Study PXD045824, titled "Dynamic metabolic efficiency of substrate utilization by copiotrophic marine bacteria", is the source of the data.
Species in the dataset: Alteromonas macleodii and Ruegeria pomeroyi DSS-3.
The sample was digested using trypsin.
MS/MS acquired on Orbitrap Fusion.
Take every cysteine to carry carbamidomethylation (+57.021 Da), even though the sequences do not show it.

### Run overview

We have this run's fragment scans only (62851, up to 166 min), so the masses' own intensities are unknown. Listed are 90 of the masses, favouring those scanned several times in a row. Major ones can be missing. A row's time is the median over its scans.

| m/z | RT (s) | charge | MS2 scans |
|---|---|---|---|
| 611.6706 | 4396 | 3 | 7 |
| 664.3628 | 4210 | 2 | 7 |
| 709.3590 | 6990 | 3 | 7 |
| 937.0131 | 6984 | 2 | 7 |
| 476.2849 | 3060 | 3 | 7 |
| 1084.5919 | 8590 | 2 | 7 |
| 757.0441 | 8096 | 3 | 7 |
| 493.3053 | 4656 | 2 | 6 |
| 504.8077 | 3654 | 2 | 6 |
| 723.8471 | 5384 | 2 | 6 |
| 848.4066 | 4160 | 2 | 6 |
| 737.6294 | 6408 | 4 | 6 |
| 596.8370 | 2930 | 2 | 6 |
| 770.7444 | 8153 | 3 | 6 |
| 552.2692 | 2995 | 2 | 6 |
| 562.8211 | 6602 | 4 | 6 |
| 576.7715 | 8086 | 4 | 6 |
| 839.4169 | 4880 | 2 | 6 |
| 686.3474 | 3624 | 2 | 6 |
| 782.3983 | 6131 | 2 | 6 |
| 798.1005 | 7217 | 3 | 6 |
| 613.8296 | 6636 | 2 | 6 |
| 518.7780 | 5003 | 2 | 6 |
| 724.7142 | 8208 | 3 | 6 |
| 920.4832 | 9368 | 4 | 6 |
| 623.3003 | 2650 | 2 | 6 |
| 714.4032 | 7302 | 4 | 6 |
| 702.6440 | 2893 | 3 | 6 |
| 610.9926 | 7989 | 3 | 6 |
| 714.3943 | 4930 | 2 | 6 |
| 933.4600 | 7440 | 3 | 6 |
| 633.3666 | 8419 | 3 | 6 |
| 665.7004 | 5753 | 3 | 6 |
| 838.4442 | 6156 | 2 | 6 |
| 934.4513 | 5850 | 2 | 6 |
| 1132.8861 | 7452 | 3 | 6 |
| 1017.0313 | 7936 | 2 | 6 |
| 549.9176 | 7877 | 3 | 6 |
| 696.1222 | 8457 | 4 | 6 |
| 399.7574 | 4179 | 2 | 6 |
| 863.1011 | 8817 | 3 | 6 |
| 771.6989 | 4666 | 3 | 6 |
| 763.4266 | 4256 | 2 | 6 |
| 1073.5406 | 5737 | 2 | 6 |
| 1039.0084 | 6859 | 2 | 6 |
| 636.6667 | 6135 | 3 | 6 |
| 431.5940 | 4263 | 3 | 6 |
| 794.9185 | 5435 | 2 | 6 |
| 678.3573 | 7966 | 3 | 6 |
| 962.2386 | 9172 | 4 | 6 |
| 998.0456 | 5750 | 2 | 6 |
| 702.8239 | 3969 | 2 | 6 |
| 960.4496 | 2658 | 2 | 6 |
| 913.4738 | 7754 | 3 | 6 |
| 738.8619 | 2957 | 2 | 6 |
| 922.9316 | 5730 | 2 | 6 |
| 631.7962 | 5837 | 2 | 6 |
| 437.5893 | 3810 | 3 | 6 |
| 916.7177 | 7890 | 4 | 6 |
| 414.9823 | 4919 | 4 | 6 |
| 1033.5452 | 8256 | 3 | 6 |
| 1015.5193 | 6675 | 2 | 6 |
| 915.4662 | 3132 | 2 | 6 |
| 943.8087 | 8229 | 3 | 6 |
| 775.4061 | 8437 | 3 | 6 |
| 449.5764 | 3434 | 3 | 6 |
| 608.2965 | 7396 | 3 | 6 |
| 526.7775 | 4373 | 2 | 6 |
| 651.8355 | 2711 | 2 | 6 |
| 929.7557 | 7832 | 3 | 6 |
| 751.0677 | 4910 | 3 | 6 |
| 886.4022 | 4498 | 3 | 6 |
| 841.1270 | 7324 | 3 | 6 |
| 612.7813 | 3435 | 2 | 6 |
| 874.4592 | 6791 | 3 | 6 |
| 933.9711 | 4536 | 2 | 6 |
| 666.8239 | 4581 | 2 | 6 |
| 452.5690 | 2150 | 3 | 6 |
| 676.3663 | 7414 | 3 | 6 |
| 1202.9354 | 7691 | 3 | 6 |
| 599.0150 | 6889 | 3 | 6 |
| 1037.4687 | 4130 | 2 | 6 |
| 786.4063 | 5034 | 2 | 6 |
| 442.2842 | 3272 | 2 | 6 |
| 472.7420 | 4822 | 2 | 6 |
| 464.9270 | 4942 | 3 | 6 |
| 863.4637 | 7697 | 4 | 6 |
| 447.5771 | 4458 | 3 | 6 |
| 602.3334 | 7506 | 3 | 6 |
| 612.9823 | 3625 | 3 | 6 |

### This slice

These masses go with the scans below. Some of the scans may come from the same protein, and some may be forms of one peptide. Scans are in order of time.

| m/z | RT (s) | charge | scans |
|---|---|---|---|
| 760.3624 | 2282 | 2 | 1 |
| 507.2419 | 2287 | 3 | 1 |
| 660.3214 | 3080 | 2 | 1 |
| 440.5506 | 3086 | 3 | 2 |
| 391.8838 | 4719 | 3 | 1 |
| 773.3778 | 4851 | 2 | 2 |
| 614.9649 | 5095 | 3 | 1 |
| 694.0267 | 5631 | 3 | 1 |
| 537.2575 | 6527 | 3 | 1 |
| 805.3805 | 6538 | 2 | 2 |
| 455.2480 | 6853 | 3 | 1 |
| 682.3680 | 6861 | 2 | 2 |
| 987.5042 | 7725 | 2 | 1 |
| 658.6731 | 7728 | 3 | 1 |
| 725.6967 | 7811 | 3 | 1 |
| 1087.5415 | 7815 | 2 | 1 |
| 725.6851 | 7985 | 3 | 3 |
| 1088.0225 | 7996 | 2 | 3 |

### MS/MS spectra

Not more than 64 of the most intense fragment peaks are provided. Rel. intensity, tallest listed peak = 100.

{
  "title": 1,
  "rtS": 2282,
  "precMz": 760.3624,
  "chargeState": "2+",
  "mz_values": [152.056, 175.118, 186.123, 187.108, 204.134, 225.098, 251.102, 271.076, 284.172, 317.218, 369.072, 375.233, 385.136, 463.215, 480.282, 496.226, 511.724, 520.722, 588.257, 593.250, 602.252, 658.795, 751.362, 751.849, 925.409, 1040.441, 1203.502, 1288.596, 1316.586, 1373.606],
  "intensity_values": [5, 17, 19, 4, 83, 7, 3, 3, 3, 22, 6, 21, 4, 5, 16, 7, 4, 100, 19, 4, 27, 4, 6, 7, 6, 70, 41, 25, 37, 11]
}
Interpreted peaks:
- 520.722: b9 2+
- 204.134: y2
- 1040.441: b9
- 1203.502: b10
- 1316.586: b11
- 602.252: b10 2+
- 1288.596: a11
- 317.218: y3
- 186.123: y2-H2O
- 480.282: y4
- 1373.606: b12
- 496.226: b4
- 225.098: b2
- 751.849: parent-NH3 2+
- 925.409: b8
- 593.250: b10-H2O 2+
- 658.795: b11 2+
- 187.108: y2-NH3
Peptide candidates:
1) SHRDQATEDYIGK	very high
Source protein: 3'(2'),5'-bisphosphate nucleotidase CysQ (cysQ, Q5LWI1)

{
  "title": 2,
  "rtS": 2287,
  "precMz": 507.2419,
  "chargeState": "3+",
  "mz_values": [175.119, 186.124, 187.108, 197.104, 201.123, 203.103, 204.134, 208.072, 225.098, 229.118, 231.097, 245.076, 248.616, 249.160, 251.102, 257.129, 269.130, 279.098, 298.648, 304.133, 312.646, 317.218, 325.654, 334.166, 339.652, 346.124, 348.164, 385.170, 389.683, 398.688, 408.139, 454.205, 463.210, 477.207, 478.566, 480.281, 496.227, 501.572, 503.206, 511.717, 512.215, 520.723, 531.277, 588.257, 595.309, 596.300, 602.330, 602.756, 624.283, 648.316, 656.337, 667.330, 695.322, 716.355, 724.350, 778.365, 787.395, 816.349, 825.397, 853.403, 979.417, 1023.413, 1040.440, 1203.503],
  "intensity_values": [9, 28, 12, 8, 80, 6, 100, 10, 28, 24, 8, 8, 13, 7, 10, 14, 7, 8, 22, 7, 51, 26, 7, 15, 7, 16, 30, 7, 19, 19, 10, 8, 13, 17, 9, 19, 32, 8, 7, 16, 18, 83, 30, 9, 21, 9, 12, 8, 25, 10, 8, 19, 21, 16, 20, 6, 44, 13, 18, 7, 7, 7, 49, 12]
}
Same neutral mass as scan 1, at another charge and at about the same time. Shared peaks include that scan's b2, b4, b9, b9 2+, b10, y2, y3 and y4.
Interpreted peaks:
- 204.134: y2
- 520.723: b9 2+
- 312.646: b5 2+
- 1040.440: b9
- 496.227: b4
- 348.164: b6 2+
- 225.098: b2
- 186.124: y2-H2O
- 317.218: y3
- 624.283: b5
- 695.322: b6
- 595.309: y5
- 724.350: y6
- 667.330: a6
- 389.683: b7-H2O 2+
- 480.281: y4
- 398.688: b7 2+
- 825.397: y7
- 512.215: b9-H2O 2+ isotope
- 346.124: int. TED
- 511.717: b9-H2O 2+
- 463.210: b8 2+
- 248.616: b4 2+
- 1203.503: b10
- 187.108: y2-NH3
- 408.139: int. EDY
- 251.102: int. DY-CO
- 648.316: y11 2+
- 501.572: parent-NH3 3+
- 279.098: int. DY
- 197.104: a2
- 231.097: int. TE
- 245.076: int. ED
- 454.205: b8-H2O 2+
- 304.133: b5-NH3 2+
- 339.652: b6-NH3 2+
- 1023.413: b9-NH3
- 778.365: b7-H2O
- 203.103: int. TE-CO
Peptide candidates:
1) SHRDQATEDYIGK	very high
Source protein: 3'(2'),5'-bisphosphate nucleotidase CysQ (cysQ, Q5LWI1)

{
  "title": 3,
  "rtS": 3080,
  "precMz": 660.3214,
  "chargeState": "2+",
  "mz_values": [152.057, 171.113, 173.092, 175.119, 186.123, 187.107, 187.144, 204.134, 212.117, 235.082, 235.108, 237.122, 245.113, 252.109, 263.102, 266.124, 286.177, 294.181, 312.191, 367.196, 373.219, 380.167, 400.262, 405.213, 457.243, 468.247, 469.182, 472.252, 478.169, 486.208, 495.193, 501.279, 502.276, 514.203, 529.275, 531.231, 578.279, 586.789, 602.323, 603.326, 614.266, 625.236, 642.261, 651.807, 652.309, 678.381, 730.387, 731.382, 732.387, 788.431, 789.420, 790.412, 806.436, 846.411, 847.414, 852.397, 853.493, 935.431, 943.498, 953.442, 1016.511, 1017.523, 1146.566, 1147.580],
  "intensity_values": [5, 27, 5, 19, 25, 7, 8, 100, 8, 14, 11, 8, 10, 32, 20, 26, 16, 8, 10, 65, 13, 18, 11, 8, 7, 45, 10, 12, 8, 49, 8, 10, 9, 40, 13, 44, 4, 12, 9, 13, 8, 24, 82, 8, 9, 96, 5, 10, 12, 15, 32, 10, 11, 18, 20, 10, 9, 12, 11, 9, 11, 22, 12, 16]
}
Interpreted peaks:
- 204.134: y2
- 678.381: y6
- 642.261: b5
- 367.196: y3
- 486.208: a4
- 468.247: y4
- 514.203: b4
- 252.109: int. NH
- 266.124: int. HQ
- 186.123: y2-H2O
- 625.236: b5-NH3
- 263.102: b2
- 380.167: int. NHQ
- 788.431: y7-H2O
- 529.275: y9 2+
- 472.252: y8 2+
- 935.431: b8-H2O
- 586.789: y10 2+
- 806.436: y7
- 943.498: y8
- 235.108: a2
- 852.397: b7
- 312.191: int. PLT
- 652.309: parent-NH3 2+ isotope
- 953.442: b8
- 294.181: int. PLT-H2O
- 651.807: parent-NH3 2+
- 495.193: int. DNHQ
- 614.266: a5
- 187.107: y2-NH3
- 578.279: y10-NH3 2+
Peptide candidates:
1) FDNHQPLTYGK	very high
Source protein: 3'(2'),5'-bisphosphate nucleotidase CysQ (cysQ, Q5LWI1)

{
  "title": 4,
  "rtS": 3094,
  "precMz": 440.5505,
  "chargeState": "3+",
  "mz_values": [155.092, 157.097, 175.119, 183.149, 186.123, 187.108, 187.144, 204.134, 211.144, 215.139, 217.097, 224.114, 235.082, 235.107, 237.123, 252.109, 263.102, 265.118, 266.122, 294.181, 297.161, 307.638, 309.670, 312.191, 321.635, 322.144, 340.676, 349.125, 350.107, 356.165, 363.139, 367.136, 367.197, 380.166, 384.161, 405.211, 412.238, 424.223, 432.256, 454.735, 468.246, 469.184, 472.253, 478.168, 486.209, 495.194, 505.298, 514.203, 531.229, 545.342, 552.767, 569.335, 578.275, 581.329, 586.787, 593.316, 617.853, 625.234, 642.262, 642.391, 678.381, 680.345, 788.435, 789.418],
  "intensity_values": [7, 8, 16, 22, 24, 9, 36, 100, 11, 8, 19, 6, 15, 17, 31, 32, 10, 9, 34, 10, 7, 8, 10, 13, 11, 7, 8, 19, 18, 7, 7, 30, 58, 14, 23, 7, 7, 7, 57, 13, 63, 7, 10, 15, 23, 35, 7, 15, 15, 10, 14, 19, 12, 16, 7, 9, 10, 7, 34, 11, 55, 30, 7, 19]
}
Same neutral mass as scan 3, at another charge and at about the same time. Recurring here: that scan's b4, b5, y2, y3, y4, y6, y8 2+ and y10 2+.
Interpreted peaks:
- 204.134: y2
- 468.246: y4
- 367.197: y3
- 678.381: y6
- 495.194: int. DNHQ
- 642.262: b5
- 367.136: int. DNH
- 186.123: y2-H2O
- 486.209: a4
- 789.418: y7-NH3
- 235.107: a2
- 581.329: y5
- 514.203: b4
- 380.166: int. NHQ
- 312.191: int. PLT
- 321.635: b5 2+
- 263.102: b2
- 294.181: int. PLT-H2O
- 472.253: y8 2+
- 187.108: y2-NH3
- 586.787: y10 2+
- 788.435: y7-H2O
- 625.234: b5-NH3
Peptide candidates:
1) FDNHQPLTYGK	very high
Source protein: 3'(2'),5'-bisphosphate nucleotidase CysQ (cysQ, Q5LWI1)
Another precursor seems to contribute: SPQRPNPIGLSR [z=3] - y1 175.119, y4 432.256, y5 545.342, y6 642.391, b6 680.345

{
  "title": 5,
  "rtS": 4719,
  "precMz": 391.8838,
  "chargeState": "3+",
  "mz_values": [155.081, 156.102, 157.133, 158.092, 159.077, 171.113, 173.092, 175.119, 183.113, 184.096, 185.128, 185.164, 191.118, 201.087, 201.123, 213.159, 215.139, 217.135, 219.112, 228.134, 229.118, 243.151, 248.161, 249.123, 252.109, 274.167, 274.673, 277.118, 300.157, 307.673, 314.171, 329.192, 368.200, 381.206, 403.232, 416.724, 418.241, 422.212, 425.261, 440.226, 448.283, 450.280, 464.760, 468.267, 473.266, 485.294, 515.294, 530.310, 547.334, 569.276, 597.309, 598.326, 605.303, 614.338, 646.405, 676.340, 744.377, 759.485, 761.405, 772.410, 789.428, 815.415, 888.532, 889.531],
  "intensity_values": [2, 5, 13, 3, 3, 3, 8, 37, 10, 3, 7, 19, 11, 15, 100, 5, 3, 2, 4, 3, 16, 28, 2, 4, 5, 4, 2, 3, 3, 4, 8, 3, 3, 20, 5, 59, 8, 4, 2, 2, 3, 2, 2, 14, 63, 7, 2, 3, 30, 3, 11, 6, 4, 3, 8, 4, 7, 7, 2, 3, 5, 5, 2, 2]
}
Interpreted peaks:
- 201.123: a2
- 473.266: y8 2+
- 416.724: y7 2+
- 175.119: y1
- 243.151: y4 2+
- 381.206: y6 2+
- 229.118: b2
- 468.267: y4-NH3
- 157.133: int. LA-CO
- 191.118: int. AF-CO
- 597.309: y5-NH3
- 185.128: int. LA
- 485.294: y4
- 744.377: y6-NH3
- 815.415: y7-NH3
- 249.123: int. FE-CO
- 219.112: int. AF
- 307.673: y5 2+
- 158.092: y1-NH3
- 277.118: int. FE
- 614.338: y5
- 155.081: int. GP
- 761.405: y6
- 440.226: int. EGPR
Peptide candidates:
1) DLLAFEGPRR	very high
Source protein: Thiolase family protein (SPO1013, Q5LUP0)

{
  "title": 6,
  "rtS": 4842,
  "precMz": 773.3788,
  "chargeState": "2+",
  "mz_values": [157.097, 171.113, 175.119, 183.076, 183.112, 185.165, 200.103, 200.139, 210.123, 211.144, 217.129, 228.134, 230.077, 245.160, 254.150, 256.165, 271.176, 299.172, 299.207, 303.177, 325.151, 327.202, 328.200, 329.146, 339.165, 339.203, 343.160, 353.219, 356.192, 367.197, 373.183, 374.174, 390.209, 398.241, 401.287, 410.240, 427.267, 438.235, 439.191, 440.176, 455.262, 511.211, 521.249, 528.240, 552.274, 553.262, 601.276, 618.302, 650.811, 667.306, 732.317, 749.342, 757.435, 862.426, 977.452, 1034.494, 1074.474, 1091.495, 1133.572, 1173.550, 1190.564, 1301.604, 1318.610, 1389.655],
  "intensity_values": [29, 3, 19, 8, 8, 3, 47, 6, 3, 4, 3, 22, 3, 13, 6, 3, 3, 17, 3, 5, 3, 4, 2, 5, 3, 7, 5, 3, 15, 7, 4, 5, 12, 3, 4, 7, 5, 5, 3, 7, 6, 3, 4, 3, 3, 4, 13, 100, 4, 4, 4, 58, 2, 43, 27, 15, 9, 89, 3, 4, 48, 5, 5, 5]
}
Interpreted peaks:
- 618.302: y5
- 1091.495: y9
- 749.342: y6
- 1190.564: y10
- 200.103: int. AQ
- 862.426: y7
- 157.097: b2
- 977.452: y8
- 228.134: b3
- 175.119: y1
- 299.172: int. VAQ
- 356.192: b4
- 601.276: y5-NH3
- 390.209: y3
- 1074.474: y9-NH3
- 200.139: a3
- 455.262: b5
- 329.146: int. VND
- 438.235: b5-NH3
- 343.160: int. NDI
- 303.177: y2
- 427.267: a5
- 1301.604: y11-NH3
- 1318.610: y11
- 1389.655: y12
- 521.249: y4
- 667.306: b7-NH3
- 732.317: y6-NH3
- 650.811: y11-H2O 2+
- 373.183: y3-NH3
- 210.123: b3-H2O
- 230.077: int. ND
- 552.274: b6-NH3
- 339.165: b4-NH3
- 398.241: int. VAQV
- 171.113: int. VA
- 328.200: a4
Peptide candidates:
1) GVAQVNDIMPMSQR	very high
Source protein: Thiolase family protein (SPO1013, Q5LUP0)

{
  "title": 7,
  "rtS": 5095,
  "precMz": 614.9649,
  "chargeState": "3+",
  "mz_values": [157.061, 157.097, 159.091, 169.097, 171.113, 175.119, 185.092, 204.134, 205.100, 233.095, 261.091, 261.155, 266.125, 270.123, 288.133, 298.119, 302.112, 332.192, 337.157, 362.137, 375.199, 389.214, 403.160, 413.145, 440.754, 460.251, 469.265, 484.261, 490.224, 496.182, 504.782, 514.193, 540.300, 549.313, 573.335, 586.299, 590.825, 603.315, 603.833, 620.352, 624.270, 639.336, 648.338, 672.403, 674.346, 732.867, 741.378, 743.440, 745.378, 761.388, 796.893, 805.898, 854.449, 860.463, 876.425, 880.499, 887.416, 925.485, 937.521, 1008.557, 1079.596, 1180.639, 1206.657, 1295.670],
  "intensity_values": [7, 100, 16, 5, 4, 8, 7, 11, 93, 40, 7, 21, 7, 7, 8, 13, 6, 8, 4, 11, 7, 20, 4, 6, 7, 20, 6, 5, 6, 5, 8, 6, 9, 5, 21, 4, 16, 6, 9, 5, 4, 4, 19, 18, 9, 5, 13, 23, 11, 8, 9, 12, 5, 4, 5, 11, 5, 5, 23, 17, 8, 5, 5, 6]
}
Interpreted peaks:
- 205.100: a2
- 233.095: b2
- 743.440: y9
- 937.521: y11
- 261.155: y3
- 573.335: y7
- 460.251: y6
- 389.214: y5
- 648.338: y15 2+
- 672.403: y8
- 1008.557: y12
- 590.825: y14 2+
- 159.091: immonium W
- 741.378: y16 2+
- 805.898: y17 2+
- 880.499: y10
- 362.137: b3
- 204.134: y2
- 540.300: y13 2+
- 796.893: y17-H2O 2+
- 1079.596: y13
- 332.192: y4
- 504.782: y12 2+
- 440.754: y10 2+
- 261.091: int. ME
- 266.125: int. AGH
- 469.265: y11 2+
- 302.112: int. WD
- 1295.670: y15
- 732.867: y16-NH3 2+
- 1180.639: y14
- 403.160: int. WDT
- 639.336: y15-H2O 2+
- 171.113: int. AV
Peptide candidates:
1) TMEWDTAAGHAVLAGAGGK	very high
Source protein: 3'(2'),5'-bisphosphate nucleotidase CysQ (cysQ, Q5LWI1)
Another precursor seems to contribute: QAVTSAGMGCMAALDAER [z=3] - y1 175.119, y3 375.199, y4 490.224, y6 674.346, y7 745.378, y8 876.425

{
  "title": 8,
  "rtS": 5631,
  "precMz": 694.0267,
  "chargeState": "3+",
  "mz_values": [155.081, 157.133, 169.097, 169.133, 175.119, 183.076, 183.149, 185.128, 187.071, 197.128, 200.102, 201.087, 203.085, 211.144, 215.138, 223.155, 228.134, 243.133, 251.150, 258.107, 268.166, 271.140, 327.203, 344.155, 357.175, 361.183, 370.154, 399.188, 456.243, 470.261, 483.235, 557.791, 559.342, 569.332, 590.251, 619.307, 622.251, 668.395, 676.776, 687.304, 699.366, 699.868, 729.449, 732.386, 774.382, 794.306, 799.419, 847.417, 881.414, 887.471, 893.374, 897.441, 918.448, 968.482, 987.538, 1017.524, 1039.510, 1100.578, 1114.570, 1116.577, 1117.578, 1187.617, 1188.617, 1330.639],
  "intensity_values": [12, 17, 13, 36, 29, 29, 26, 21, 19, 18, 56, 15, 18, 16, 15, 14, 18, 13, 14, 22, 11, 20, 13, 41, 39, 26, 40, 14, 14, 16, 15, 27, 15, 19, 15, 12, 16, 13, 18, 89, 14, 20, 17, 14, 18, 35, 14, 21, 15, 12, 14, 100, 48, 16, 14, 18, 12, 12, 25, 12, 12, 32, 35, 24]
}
Interpreted peaks:
- 370.154: b3
- 774.382: y7
- 881.414: b8
- 483.235: b4
- 799.419: y16 2+
- 1100.578: y11
- 887.471: y8
Peptide candidates:
1) MTHLPTAEVAAALGHAAYQK	high
2) IATNVLHPLNIVGDTEGCR as its M+1 isotope	very low
Source protein: Thiolase family protein (SPO1013, Q5LUP0)
Another precursor seems to contribute: AQAEEEGIADILK [z=2] - b2 200.102, b3 271.140, y5 559.342, y7 729.449, y10 1116.577, y11 1187.617

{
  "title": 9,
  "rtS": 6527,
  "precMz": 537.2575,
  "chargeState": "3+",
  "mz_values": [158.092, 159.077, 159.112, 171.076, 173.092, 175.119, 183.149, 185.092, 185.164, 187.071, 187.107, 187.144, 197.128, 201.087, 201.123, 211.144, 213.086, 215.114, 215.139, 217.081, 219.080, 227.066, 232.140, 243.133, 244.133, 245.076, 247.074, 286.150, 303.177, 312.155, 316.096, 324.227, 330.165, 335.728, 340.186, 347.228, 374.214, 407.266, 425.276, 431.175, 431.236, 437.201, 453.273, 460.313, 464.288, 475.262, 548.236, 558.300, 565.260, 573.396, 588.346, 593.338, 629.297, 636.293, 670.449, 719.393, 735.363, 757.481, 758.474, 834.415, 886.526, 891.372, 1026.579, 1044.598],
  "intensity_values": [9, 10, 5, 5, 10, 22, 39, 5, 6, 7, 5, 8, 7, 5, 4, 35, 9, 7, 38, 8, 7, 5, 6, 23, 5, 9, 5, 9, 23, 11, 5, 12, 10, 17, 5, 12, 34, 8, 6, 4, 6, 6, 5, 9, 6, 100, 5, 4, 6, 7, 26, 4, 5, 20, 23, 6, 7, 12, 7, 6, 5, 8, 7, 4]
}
Interpreted peaks:
- 475.262: y5
- 215.139: b2
- 374.214: y4
- 588.346: y6
- 303.177: y3
- 175.119: y1
- 312.155: b3-H2O
- 173.092: int. TA
- 330.165: b3
- 245.076: int. ED
- 158.092: y1-NH3
- 286.150: y3-NH3
- 217.081: int. TD
- 187.144: a2
- 891.372: b8
- 215.114: y2-NH3
- 197.128: b2-H2O
- 219.080: int. MS
- 834.415: y8
- 719.393: y7
- 232.140: y2
- 247.074: int. DM
- 227.066: int. ED-H2O
- 187.107: int. SV
- 548.236: b5
- 159.112: int. SV-CO
- 629.297: b6-H2O
- 431.175: int. SVED
Peptide candidates:
1) LTDMSVEDMITAAGR	very high
Source protein: Thiolase family protein (SPO1013, Q5LUP0)
Another precursor seems to contribute: IEPIIGTESPLLTVK [z=3] - b2 243.133, b3 340.186, y3 347.228, b4 453.273, y4 460.313, y5 573.396, y6 670.449, y7 757.481, y8 886.526, y10 1044.598

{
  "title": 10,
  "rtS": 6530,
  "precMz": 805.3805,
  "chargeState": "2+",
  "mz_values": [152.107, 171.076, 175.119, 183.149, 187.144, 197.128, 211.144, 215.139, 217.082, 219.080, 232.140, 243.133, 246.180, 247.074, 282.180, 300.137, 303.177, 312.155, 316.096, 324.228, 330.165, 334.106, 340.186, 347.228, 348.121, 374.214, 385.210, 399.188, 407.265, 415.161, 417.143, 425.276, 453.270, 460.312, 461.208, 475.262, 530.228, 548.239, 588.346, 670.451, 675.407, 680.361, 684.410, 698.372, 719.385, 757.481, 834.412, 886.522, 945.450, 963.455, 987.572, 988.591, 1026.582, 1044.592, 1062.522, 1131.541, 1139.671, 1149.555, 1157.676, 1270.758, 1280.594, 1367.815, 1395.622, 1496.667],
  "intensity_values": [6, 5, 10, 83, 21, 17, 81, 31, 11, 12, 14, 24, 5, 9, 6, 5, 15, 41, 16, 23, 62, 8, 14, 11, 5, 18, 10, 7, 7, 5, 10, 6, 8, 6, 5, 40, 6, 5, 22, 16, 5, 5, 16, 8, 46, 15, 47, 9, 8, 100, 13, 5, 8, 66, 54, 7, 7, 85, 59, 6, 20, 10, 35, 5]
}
The same neutral mass as scan 9, in a different charge state and at about the same time. Recurring here: scan 9's y1, y2, y3, y4, y5, y6, y7 and y8.
Interpreted peaks:
- 963.455: y9
- 1149.555: y11
- 330.165: b3
- 1062.522: y10
- 834.412: y8
- 719.385: y7
- 312.155: b3-H2O
- 475.262: y5
- 1395.622: y13
- 215.139: b2
- 588.346: y6
- 187.144: a2
- 1280.594: y12
- 374.214: y4
- 197.128: b2-H2O
- 316.096: int. DMS-H2O
- 303.177: y3
- 232.140: y2
- 219.080: int. MS
- 217.082: int. TD
- 175.119: y1
- 247.074: int. DM
- 334.106: int. DMS
- 945.450: y9-H2O
- 1131.541: y11-H2O
- 530.228: b5-H2O
- 348.121: int. TDM
- 1496.667: y14
- 461.208: b4
- 548.239: b5
Peptide candidates:
1) LTDMSVEDMITAAGR	very high
Source protein: Thiolase family protein (SPO1013, Q5LUP0)
Another precursor seems to contribute: IEPIIGTESPLLTVK [z=2] - b2 243.133, y2 246.180, b3 340.186, y3 347.228, b4 453.270, y4 460.312, y6 670.451, y7 757.481, y8 886.522, y9 987.572, y10 1044.592, y11 1157.676, y12 1270.758, y13 1367.815

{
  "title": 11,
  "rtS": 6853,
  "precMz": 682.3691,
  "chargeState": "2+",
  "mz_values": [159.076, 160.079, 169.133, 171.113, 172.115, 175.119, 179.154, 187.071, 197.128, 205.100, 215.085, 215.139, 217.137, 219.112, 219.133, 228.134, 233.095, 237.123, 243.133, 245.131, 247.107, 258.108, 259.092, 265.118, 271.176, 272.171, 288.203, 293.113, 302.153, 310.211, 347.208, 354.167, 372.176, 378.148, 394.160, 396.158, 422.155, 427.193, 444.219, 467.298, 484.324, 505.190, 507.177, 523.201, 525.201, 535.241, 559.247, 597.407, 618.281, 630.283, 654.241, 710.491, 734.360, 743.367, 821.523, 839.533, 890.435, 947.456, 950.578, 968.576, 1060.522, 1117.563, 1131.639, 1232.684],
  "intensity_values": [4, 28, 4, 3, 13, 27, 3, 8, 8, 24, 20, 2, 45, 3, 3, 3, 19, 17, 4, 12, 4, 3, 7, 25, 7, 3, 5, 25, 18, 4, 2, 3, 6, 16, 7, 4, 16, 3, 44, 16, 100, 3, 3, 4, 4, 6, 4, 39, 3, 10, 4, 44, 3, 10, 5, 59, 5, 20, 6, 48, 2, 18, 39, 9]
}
Interpreted peaks:
- 484.324: y4
- 839.533: y7
- 968.576: y8
- 710.491: y6
- 597.407: y5
- 1131.639: y9
- 175.119: y1
- 265.118: int. TY
- 293.113: int. YE
- 205.100: a2
- 215.085: b2-H2O
- 233.095: b2
- 237.123: int. TY-CO
- 422.155: int. YEE
- 378.148: b3-H2O
- 467.298: y4-NH3
- 1232.684: y10
- 197.128: int. PV
- 259.092: int. EE
- 394.160: int. TYE
- 271.176: y2-NH3
- 535.241: int. YEEL
- 372.176: int. EEL
- 288.203: y2
- 821.523: y7-H2O
- 247.107: int. TY-H2O
- 523.201: int. TYEE
- 525.201: b4
- 310.211: int. IPV
- 169.133: int. PV-CO
- 243.133: int. EL
- 396.158: b3
- 654.241: b5
- 354.167: int. EEL-H2O
- 215.139: int. EL-CO
Peptide candidates:
1) MTYEELIPVIR	very high
Source protein: 3'(2'),5'-bisphosphate nucleotidase CysQ (cysQ, Q5LWI1)

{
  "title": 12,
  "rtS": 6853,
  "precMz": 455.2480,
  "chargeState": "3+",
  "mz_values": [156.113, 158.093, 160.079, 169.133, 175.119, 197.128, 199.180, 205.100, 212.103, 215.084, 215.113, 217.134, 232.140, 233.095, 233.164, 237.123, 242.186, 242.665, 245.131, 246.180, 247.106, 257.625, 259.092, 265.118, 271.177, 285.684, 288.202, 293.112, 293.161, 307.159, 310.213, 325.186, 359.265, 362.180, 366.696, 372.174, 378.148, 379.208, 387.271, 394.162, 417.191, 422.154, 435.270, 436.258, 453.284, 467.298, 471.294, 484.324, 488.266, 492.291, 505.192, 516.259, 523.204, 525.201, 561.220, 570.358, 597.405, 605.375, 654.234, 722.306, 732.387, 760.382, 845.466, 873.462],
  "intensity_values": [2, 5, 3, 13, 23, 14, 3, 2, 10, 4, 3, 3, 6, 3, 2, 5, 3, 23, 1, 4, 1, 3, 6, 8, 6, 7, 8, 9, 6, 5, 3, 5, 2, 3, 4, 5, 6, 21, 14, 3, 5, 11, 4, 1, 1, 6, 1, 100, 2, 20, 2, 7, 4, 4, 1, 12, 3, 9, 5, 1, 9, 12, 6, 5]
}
Same neutral mass as scan 11, at another charge and at about the same time. The peaks in common include scan 11's b2, b4, y1, y2, y4 and y5.
Interpreted peaks:
- 484.324: y4
- 242.665: y4 2+
- 175.119: y1
- 197.128: int. PV
- 387.271: y3
- 169.133: int. PV-CO
- 422.154: int. YEE
- 293.112: int. YE
- 288.202: y2
- 265.118: int. TY
- 271.177: y2-NH3
- 259.092: int. EE
- 378.148: b3-H2O
- 467.298: y4-NH3
- 158.093: y1-NH3
- 237.123: int. TY-CO
- 372.174: int. EEL
- 523.204: int. TYEE
- 525.201: b4
- 215.084: b2-H2O
- 233.095: b2
- 394.162: int. TYE
- 310.213: int. IPV
- 597.405: y5
- 205.100: a2
- 247.106: int. TY-H2O
Peptide candidates:
1) MTYEELIPVIR	very high
Source protein: 3'(2'),5'-bisphosphate nucleotidase CysQ (cysQ, Q5LWI1)

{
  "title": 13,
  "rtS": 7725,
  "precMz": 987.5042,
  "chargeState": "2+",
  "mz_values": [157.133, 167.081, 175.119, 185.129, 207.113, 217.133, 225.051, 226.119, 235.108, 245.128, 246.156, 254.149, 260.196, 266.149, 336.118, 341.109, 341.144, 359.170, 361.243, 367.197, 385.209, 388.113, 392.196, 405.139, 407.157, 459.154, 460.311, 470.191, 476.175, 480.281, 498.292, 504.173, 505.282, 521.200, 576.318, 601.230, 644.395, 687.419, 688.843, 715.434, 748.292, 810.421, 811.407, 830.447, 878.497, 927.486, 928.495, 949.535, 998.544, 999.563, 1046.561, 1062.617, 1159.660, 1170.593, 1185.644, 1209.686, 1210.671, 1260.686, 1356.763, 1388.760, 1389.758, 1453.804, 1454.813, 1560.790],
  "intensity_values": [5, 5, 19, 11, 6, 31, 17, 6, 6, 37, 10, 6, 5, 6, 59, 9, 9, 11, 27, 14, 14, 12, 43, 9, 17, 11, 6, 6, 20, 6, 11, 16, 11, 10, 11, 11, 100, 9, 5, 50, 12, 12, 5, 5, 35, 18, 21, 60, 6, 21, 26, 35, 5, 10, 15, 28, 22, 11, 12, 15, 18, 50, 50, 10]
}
Interpreted peaks:
- 644.395: y6
- 949.535: y9
- 336.118: b3
- 715.434: y7
- 1454.813: y13 isotope
- 1453.804: y13
- 392.196: int. PFF
- 245.128: int. PF
- 878.497: y8
- 1062.617: y10
- 217.133: int. PF-CO
- 1209.686: y11
- 361.243: y3
- 407.157: b4
- 504.173: b5-NH3
- 385.209: int. PSVT
- 748.292: b7-NH3
- 1356.763: y12
- 601.230: b6-NH3
- 359.170: int. NPF
- 576.318: int. PFFIA
- 505.282: int. PFFI
- 498.292: int. PSVTL
- 521.200: b5
- 235.108: int. YA
- 460.311: y4
- 207.113: int. YA-CO
- 260.196: y2
Peptide candidates:
1) DGYANPFFIAYAPSVTLK	very high
Source protein: 3'(2'),5'-bisphosphate nucleotidase CysQ (cysQ, Q5LWI1)
Another precursor seems to contribute: ALSAELGATLPFDSLAQLR [z=2] - y1 175.119, b2 185.129, y6 687.419, y9 1046.561, y11 1260.686, y13 1388.760

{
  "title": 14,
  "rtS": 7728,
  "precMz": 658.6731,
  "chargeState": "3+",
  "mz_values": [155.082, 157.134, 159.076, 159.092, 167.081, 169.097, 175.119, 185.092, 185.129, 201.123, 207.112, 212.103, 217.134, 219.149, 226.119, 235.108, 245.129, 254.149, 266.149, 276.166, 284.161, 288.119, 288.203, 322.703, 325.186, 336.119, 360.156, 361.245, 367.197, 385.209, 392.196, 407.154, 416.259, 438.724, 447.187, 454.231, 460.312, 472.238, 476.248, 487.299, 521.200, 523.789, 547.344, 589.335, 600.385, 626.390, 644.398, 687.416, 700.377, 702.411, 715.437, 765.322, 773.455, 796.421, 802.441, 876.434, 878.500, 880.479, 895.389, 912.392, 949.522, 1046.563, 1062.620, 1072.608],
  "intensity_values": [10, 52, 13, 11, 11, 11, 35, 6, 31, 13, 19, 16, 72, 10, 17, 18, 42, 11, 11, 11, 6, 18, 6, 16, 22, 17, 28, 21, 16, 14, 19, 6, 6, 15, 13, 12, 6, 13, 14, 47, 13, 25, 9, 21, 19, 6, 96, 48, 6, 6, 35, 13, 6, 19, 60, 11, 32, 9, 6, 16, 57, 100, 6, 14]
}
The same neutral mass as scan 13, at another charge and at about the same time. Recurring here: that scan's b4, b5, y3, y4, y6, y7, y8 and y10.
Interpreted peaks:
- 644.398: y6
- 715.437: y7
- 878.500: y8
- 361.245: y3
- 392.196: int. PFF
- 336.119: b3
- 322.703: y6 2+
- 912.392: b8
- 385.209: int. PSVT
- 521.200: b5
- 765.322: b7
- 266.149: int. PSV-H2O
- 547.344: y5
- 460.312: y4
- 1062.620: y10
- 407.154: b4
- 626.390: y6-H2O
- 284.161: int. PSV
Peptide candidates:
1) DGYANPFFIAYAPSVTLK	very high
Source protein: 3'(2'),5'-bisphosphate nucleotidase CysQ (cysQ, Q5LWI1)
Another precursor seems to contribute: ALSAELGATLPFDSLAQLR [z=3] - y1 175.119, b2 185.129, y2 288.203, y3 416.259, b5 472.238, y4 487.299, y5 600.385, y6 687.416, y7 802.441, y9 1046.563

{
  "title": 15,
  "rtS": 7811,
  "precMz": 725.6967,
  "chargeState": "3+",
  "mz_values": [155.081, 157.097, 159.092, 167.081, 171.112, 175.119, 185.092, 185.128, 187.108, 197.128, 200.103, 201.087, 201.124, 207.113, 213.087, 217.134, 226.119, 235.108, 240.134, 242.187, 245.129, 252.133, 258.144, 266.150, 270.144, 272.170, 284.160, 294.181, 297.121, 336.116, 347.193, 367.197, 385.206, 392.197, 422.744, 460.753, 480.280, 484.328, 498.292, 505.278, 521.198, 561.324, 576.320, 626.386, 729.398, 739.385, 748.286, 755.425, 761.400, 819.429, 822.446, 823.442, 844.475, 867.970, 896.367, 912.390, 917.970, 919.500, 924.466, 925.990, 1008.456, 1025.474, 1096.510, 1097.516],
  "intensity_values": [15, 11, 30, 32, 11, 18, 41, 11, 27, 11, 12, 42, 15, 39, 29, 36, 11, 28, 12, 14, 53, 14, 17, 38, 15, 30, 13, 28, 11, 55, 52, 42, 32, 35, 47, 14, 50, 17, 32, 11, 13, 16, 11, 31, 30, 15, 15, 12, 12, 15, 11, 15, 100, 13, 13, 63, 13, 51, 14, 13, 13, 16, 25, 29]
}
Interpreted peaks:
- 844.475: y8
- 912.390: b8
- 336.116: b3
- 347.193: y3
- 422.744: y8 2+
- 201.087: y2-H2O
- 266.150: int. PSV-H2O
- 392.197: int. PFF
- 385.206: int. PSVT
- 498.292: int. PSVTL
- 626.386: int. PSVTLK
- 1097.516: b10 isotope
- 1096.510: b10
- 561.324: y5
- 1025.474: b9
- 739.385: int. PFFIAY
- 748.286: b7-NH3
- 284.160: int. PSV
- 521.198: b5
- 1008.456: b9-NH3
- 505.278: int. PFFI
- 576.320: int. PFFIA
Peptide candidates:
1) DGYANPFFIAYAPSVTLKEA as its M+1 isotope	high
Source protein: 3'(2'),5'-bisphosphate nucleotidase CysQ (cysQ, Q5LWI1)

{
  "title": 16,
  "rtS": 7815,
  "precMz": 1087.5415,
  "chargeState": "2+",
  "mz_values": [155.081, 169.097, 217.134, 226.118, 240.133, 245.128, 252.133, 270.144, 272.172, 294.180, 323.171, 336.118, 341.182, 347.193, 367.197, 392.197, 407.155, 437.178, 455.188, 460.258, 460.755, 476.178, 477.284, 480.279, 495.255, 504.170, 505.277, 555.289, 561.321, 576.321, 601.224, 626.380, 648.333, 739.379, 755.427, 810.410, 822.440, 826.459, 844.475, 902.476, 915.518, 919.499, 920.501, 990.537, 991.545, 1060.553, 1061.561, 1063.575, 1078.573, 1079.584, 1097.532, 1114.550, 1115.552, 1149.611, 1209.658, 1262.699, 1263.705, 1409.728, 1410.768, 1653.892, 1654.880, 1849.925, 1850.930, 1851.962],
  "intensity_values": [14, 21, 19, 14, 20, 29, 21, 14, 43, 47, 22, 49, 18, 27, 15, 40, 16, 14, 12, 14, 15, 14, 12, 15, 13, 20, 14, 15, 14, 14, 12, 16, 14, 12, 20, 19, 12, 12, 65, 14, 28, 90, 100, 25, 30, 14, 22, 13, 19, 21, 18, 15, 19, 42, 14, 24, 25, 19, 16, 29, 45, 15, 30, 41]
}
Against scan 14, this peptide measures about 200.07 Da heavier. The peaks in common include that scan's b3 and b4. Shifted by that mass: that scan's y3 to 561.321 (y5 here), y6 to 844.475 (y8 here), y7 to 915.518 (y9 here), y8 to 1078.573 (y10 here), y10 to 1262.699 (y12 here).
Interpreted peaks:
- 844.475: y8
- 336.118: b3
- 1149.611: y11
- 392.197: int. PFF
- 1653.892: y15
- 915.518: y9
- 347.193: y3
- 1263.705: y12 isotope
- 1262.699: y12
- 1061.561: y10-NH3
- 1079.584: y10 isotope
- 504.170: b5-NH3
- 1078.573: y10
- 407.155: b4
- 505.277: int. PFFI
- 561.321: y5
- 1060.553: y10-H2O
- 576.321: int. PFFIA
- 495.255: int. FIAY
- 826.459: y8-H2O
- 739.379: int. PFFIAY
- 601.224: b6-NH3
Peptide candidates:
1) DGYANPFFIAYAPSVTLKEA	very high
Source protein: 3'(2'),5'-bisphosphate nucleotidase CysQ (cysQ, Q5LWI1)

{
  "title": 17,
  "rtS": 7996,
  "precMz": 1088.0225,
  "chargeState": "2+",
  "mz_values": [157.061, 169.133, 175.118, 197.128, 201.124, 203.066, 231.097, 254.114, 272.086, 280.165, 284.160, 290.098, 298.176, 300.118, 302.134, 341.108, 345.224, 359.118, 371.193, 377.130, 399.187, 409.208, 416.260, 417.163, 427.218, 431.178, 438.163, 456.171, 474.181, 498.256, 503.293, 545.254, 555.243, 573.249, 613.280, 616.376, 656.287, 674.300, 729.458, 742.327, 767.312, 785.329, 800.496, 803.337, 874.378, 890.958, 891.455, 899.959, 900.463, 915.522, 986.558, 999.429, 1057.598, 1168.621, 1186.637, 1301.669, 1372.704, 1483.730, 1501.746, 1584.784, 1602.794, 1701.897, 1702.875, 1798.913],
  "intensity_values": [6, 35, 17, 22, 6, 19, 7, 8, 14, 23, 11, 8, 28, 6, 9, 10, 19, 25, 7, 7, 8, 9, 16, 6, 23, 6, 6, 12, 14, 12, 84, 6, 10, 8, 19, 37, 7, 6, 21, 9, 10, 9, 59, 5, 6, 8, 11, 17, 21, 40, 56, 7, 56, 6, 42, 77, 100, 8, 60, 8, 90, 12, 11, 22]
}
Interpreted peaks:
- 1372.704: y14
- 1602.794: y16
- 503.293: y5
- 1301.669: y13
- 1501.746: y15
- 800.496: y8
- 1057.598: y11
- 986.558: y10
- 1186.637: y12
- 915.522: y9
- 616.376: y6
- 169.133: int. PV-CO
- 298.176: int. PVT
- 359.118: b4-H2O
- 427.218: int. PVTE
- 280.165: int. PVT-H2O
- 1798.913: y18
- 197.128: int. PV
- 729.458: y7
- 900.463: y18 2+ isotope
- 345.224: y3
- 613.280: int. PVTEAD
- 203.066: b2
- 899.959: y18 2+
- 175.118: y1
- 416.260: y4
- 474.181: b5
- 272.086: b3-H2O
- 456.171: b5-H2O
- 498.256: int. PVTEA
- 284.160: int. SPV
- 891.455: y18-NH3 2+
- 555.243: b6-H2O
- 302.134: int. TEA
- 785.329: b8-H2O
- 573.249: b6
- 290.098: b3
- 1584.784: y16-H2O
- 890.958: y18-H2O 2+
- 1483.730: y15-H2O
- 231.097: int. TE
- 656.287: b7-H2O
- 371.193: int. SSPV
- 377.130: b4
- 1168.621: y12-H2O
- 874.378: b9
- 545.254: a6
- 417.163: int. TEAD
- 674.300: b7
- 201.124: int. VT
- 803.337: b8
Peptide candidates:
1) SDSSPVTEADEAADALISAGLR	very high
Source protein: 3'(2'),5'-bisphosphate nucleotidase CysQ (cysQ, Q5LWI1)

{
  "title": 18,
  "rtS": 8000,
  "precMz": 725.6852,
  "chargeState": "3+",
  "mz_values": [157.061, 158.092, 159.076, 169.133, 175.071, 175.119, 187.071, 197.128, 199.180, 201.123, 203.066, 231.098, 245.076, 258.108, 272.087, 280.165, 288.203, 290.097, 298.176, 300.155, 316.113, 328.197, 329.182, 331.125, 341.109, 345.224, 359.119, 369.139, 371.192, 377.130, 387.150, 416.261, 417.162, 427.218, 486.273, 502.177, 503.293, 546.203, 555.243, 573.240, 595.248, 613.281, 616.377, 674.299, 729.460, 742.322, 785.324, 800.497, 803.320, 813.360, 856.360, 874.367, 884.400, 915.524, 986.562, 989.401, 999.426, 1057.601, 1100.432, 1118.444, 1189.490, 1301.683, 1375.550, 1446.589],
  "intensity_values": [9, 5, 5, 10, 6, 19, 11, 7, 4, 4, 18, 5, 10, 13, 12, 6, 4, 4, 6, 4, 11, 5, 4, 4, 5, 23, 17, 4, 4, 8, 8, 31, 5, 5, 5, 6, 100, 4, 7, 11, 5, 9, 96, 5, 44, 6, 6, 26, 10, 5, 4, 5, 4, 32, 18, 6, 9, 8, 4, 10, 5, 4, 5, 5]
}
Same neutral mass as scan 17, in a different charge state and at about the same time. Recurring here: scan 17's y4, y5, y6, y7, y8, y9, y10 and y11.
Interpreted peaks:
- 503.293: y5
- 616.377: y6
- 729.460: y7
- 915.524: y9
- 416.261: y4
- 800.497: y8
- 345.224: y3
- 175.119: y1
- 203.066: b2
- 986.562: y10
- 359.119: b4-H2O
- 258.108: int. AAD
- 272.087: b3-H2O
- 316.113: int. EAD
- 187.071: int. AD
- 1118.444: b11
- 245.076: int. DE
- 169.133: int. PV-CO
- 613.281: int. PVTEAD
- 387.150: int. DSSP
- 377.130: b4
- 1057.601: y11
- 555.243: b6-H2O
- 197.128: int. PV
- 175.071: a2
- 785.324: b8-H2O
- 280.165: int. PVT-H2O
- 989.401: b10
- 298.176: int. PVT
- 328.197: y3-NH3
- 1446.589: b15
- 427.218: int. PVTE
- 231.098: int. TE
- 674.299: b7
- 159.076: int. SA
- 1375.550: b14
- 1189.490: b12
- 417.162: int. TEAD
- 158.092: y1-NH3
- 290.097: b3
- 201.123: int. VT
- 1100.432: b11-H2O
- 371.192: int. SSPV
- 288.203: y2
- 329.182: int. ISAG
- 856.360: b9-H2O
- 300.155: int. DAL
Peptide candidates:
1) SDSSPVTEADEAADALISAGLR	very high
Source protein: 3'(2'),5'-bisphosphate nucleotidase CysQ (cysQ, Q5LWI1)

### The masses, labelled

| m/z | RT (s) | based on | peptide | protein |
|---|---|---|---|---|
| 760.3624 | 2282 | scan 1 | SHRDQATEDYIGK | cysQ |
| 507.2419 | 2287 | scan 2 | SHRDQATEDYIGK | cysQ |
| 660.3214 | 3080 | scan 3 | FDNHQPLTYGK | cysQ |
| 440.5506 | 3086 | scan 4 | FDNHQPLTYGK | cysQ |
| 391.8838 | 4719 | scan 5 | DLLAFEGPRR | Thiolase family protein (Q5LUP0) |
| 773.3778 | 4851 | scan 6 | GVAQVNDIMPMSQR | Thiolase family protein (Q5LUP0) |
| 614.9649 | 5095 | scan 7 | TMEWDTAAGHAVLAGAGGK | cysQ |
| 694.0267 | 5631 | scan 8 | MTHLPTAEVAAALGHAAYQK | Thiolase family protein (Q5LUP0) |
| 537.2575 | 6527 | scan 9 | LTDMSVEDMITAAGR | Thiolase family protein (Q5LUP0) |
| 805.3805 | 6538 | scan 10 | LTDMSVEDMITAAGR | Thiolase family protein (Q5LUP0) |
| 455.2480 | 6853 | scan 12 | MTYEELIPVIR | cysQ |
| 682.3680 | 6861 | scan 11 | MTYEELIPVIR | cysQ |
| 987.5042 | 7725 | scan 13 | DGYANPFFIAYAPSVTLK | cysQ |
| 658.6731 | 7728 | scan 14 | DGYANPFFIAYAPSVTLK | cysQ |
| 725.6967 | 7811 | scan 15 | DGYANPFFIAYAPSVTLKEA as its M+1 isotope | cysQ |
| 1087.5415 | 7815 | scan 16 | DGYANPFFIAYAPSVTLKEA | cysQ |
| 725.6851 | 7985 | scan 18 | SDSSPVTEADEAADALISAGLR | cysQ |
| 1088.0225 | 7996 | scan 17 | SDSSPVTEADEAADALISAGLR | cysQ |

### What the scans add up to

- Scans 1, 2, 3, 4, 7, 11, 12, 13, 14, 15, 16, 17 and 18: 7 peptides of 3'(2'),5'-bisphosphate nucleotidase CysQ (cysQ, Q5LWI1). These scans cover residues 1-11, 36-57, 169-181, 213-231 and 235-265 of its 265 residues.
- Scans 5, 6, 8, 9 and 10: 4 peptides of Thiolase family protein (SPO1013, Q5LUP0). These scans cover residues 15-29, 113-132 and 237-260 of its 386 residues.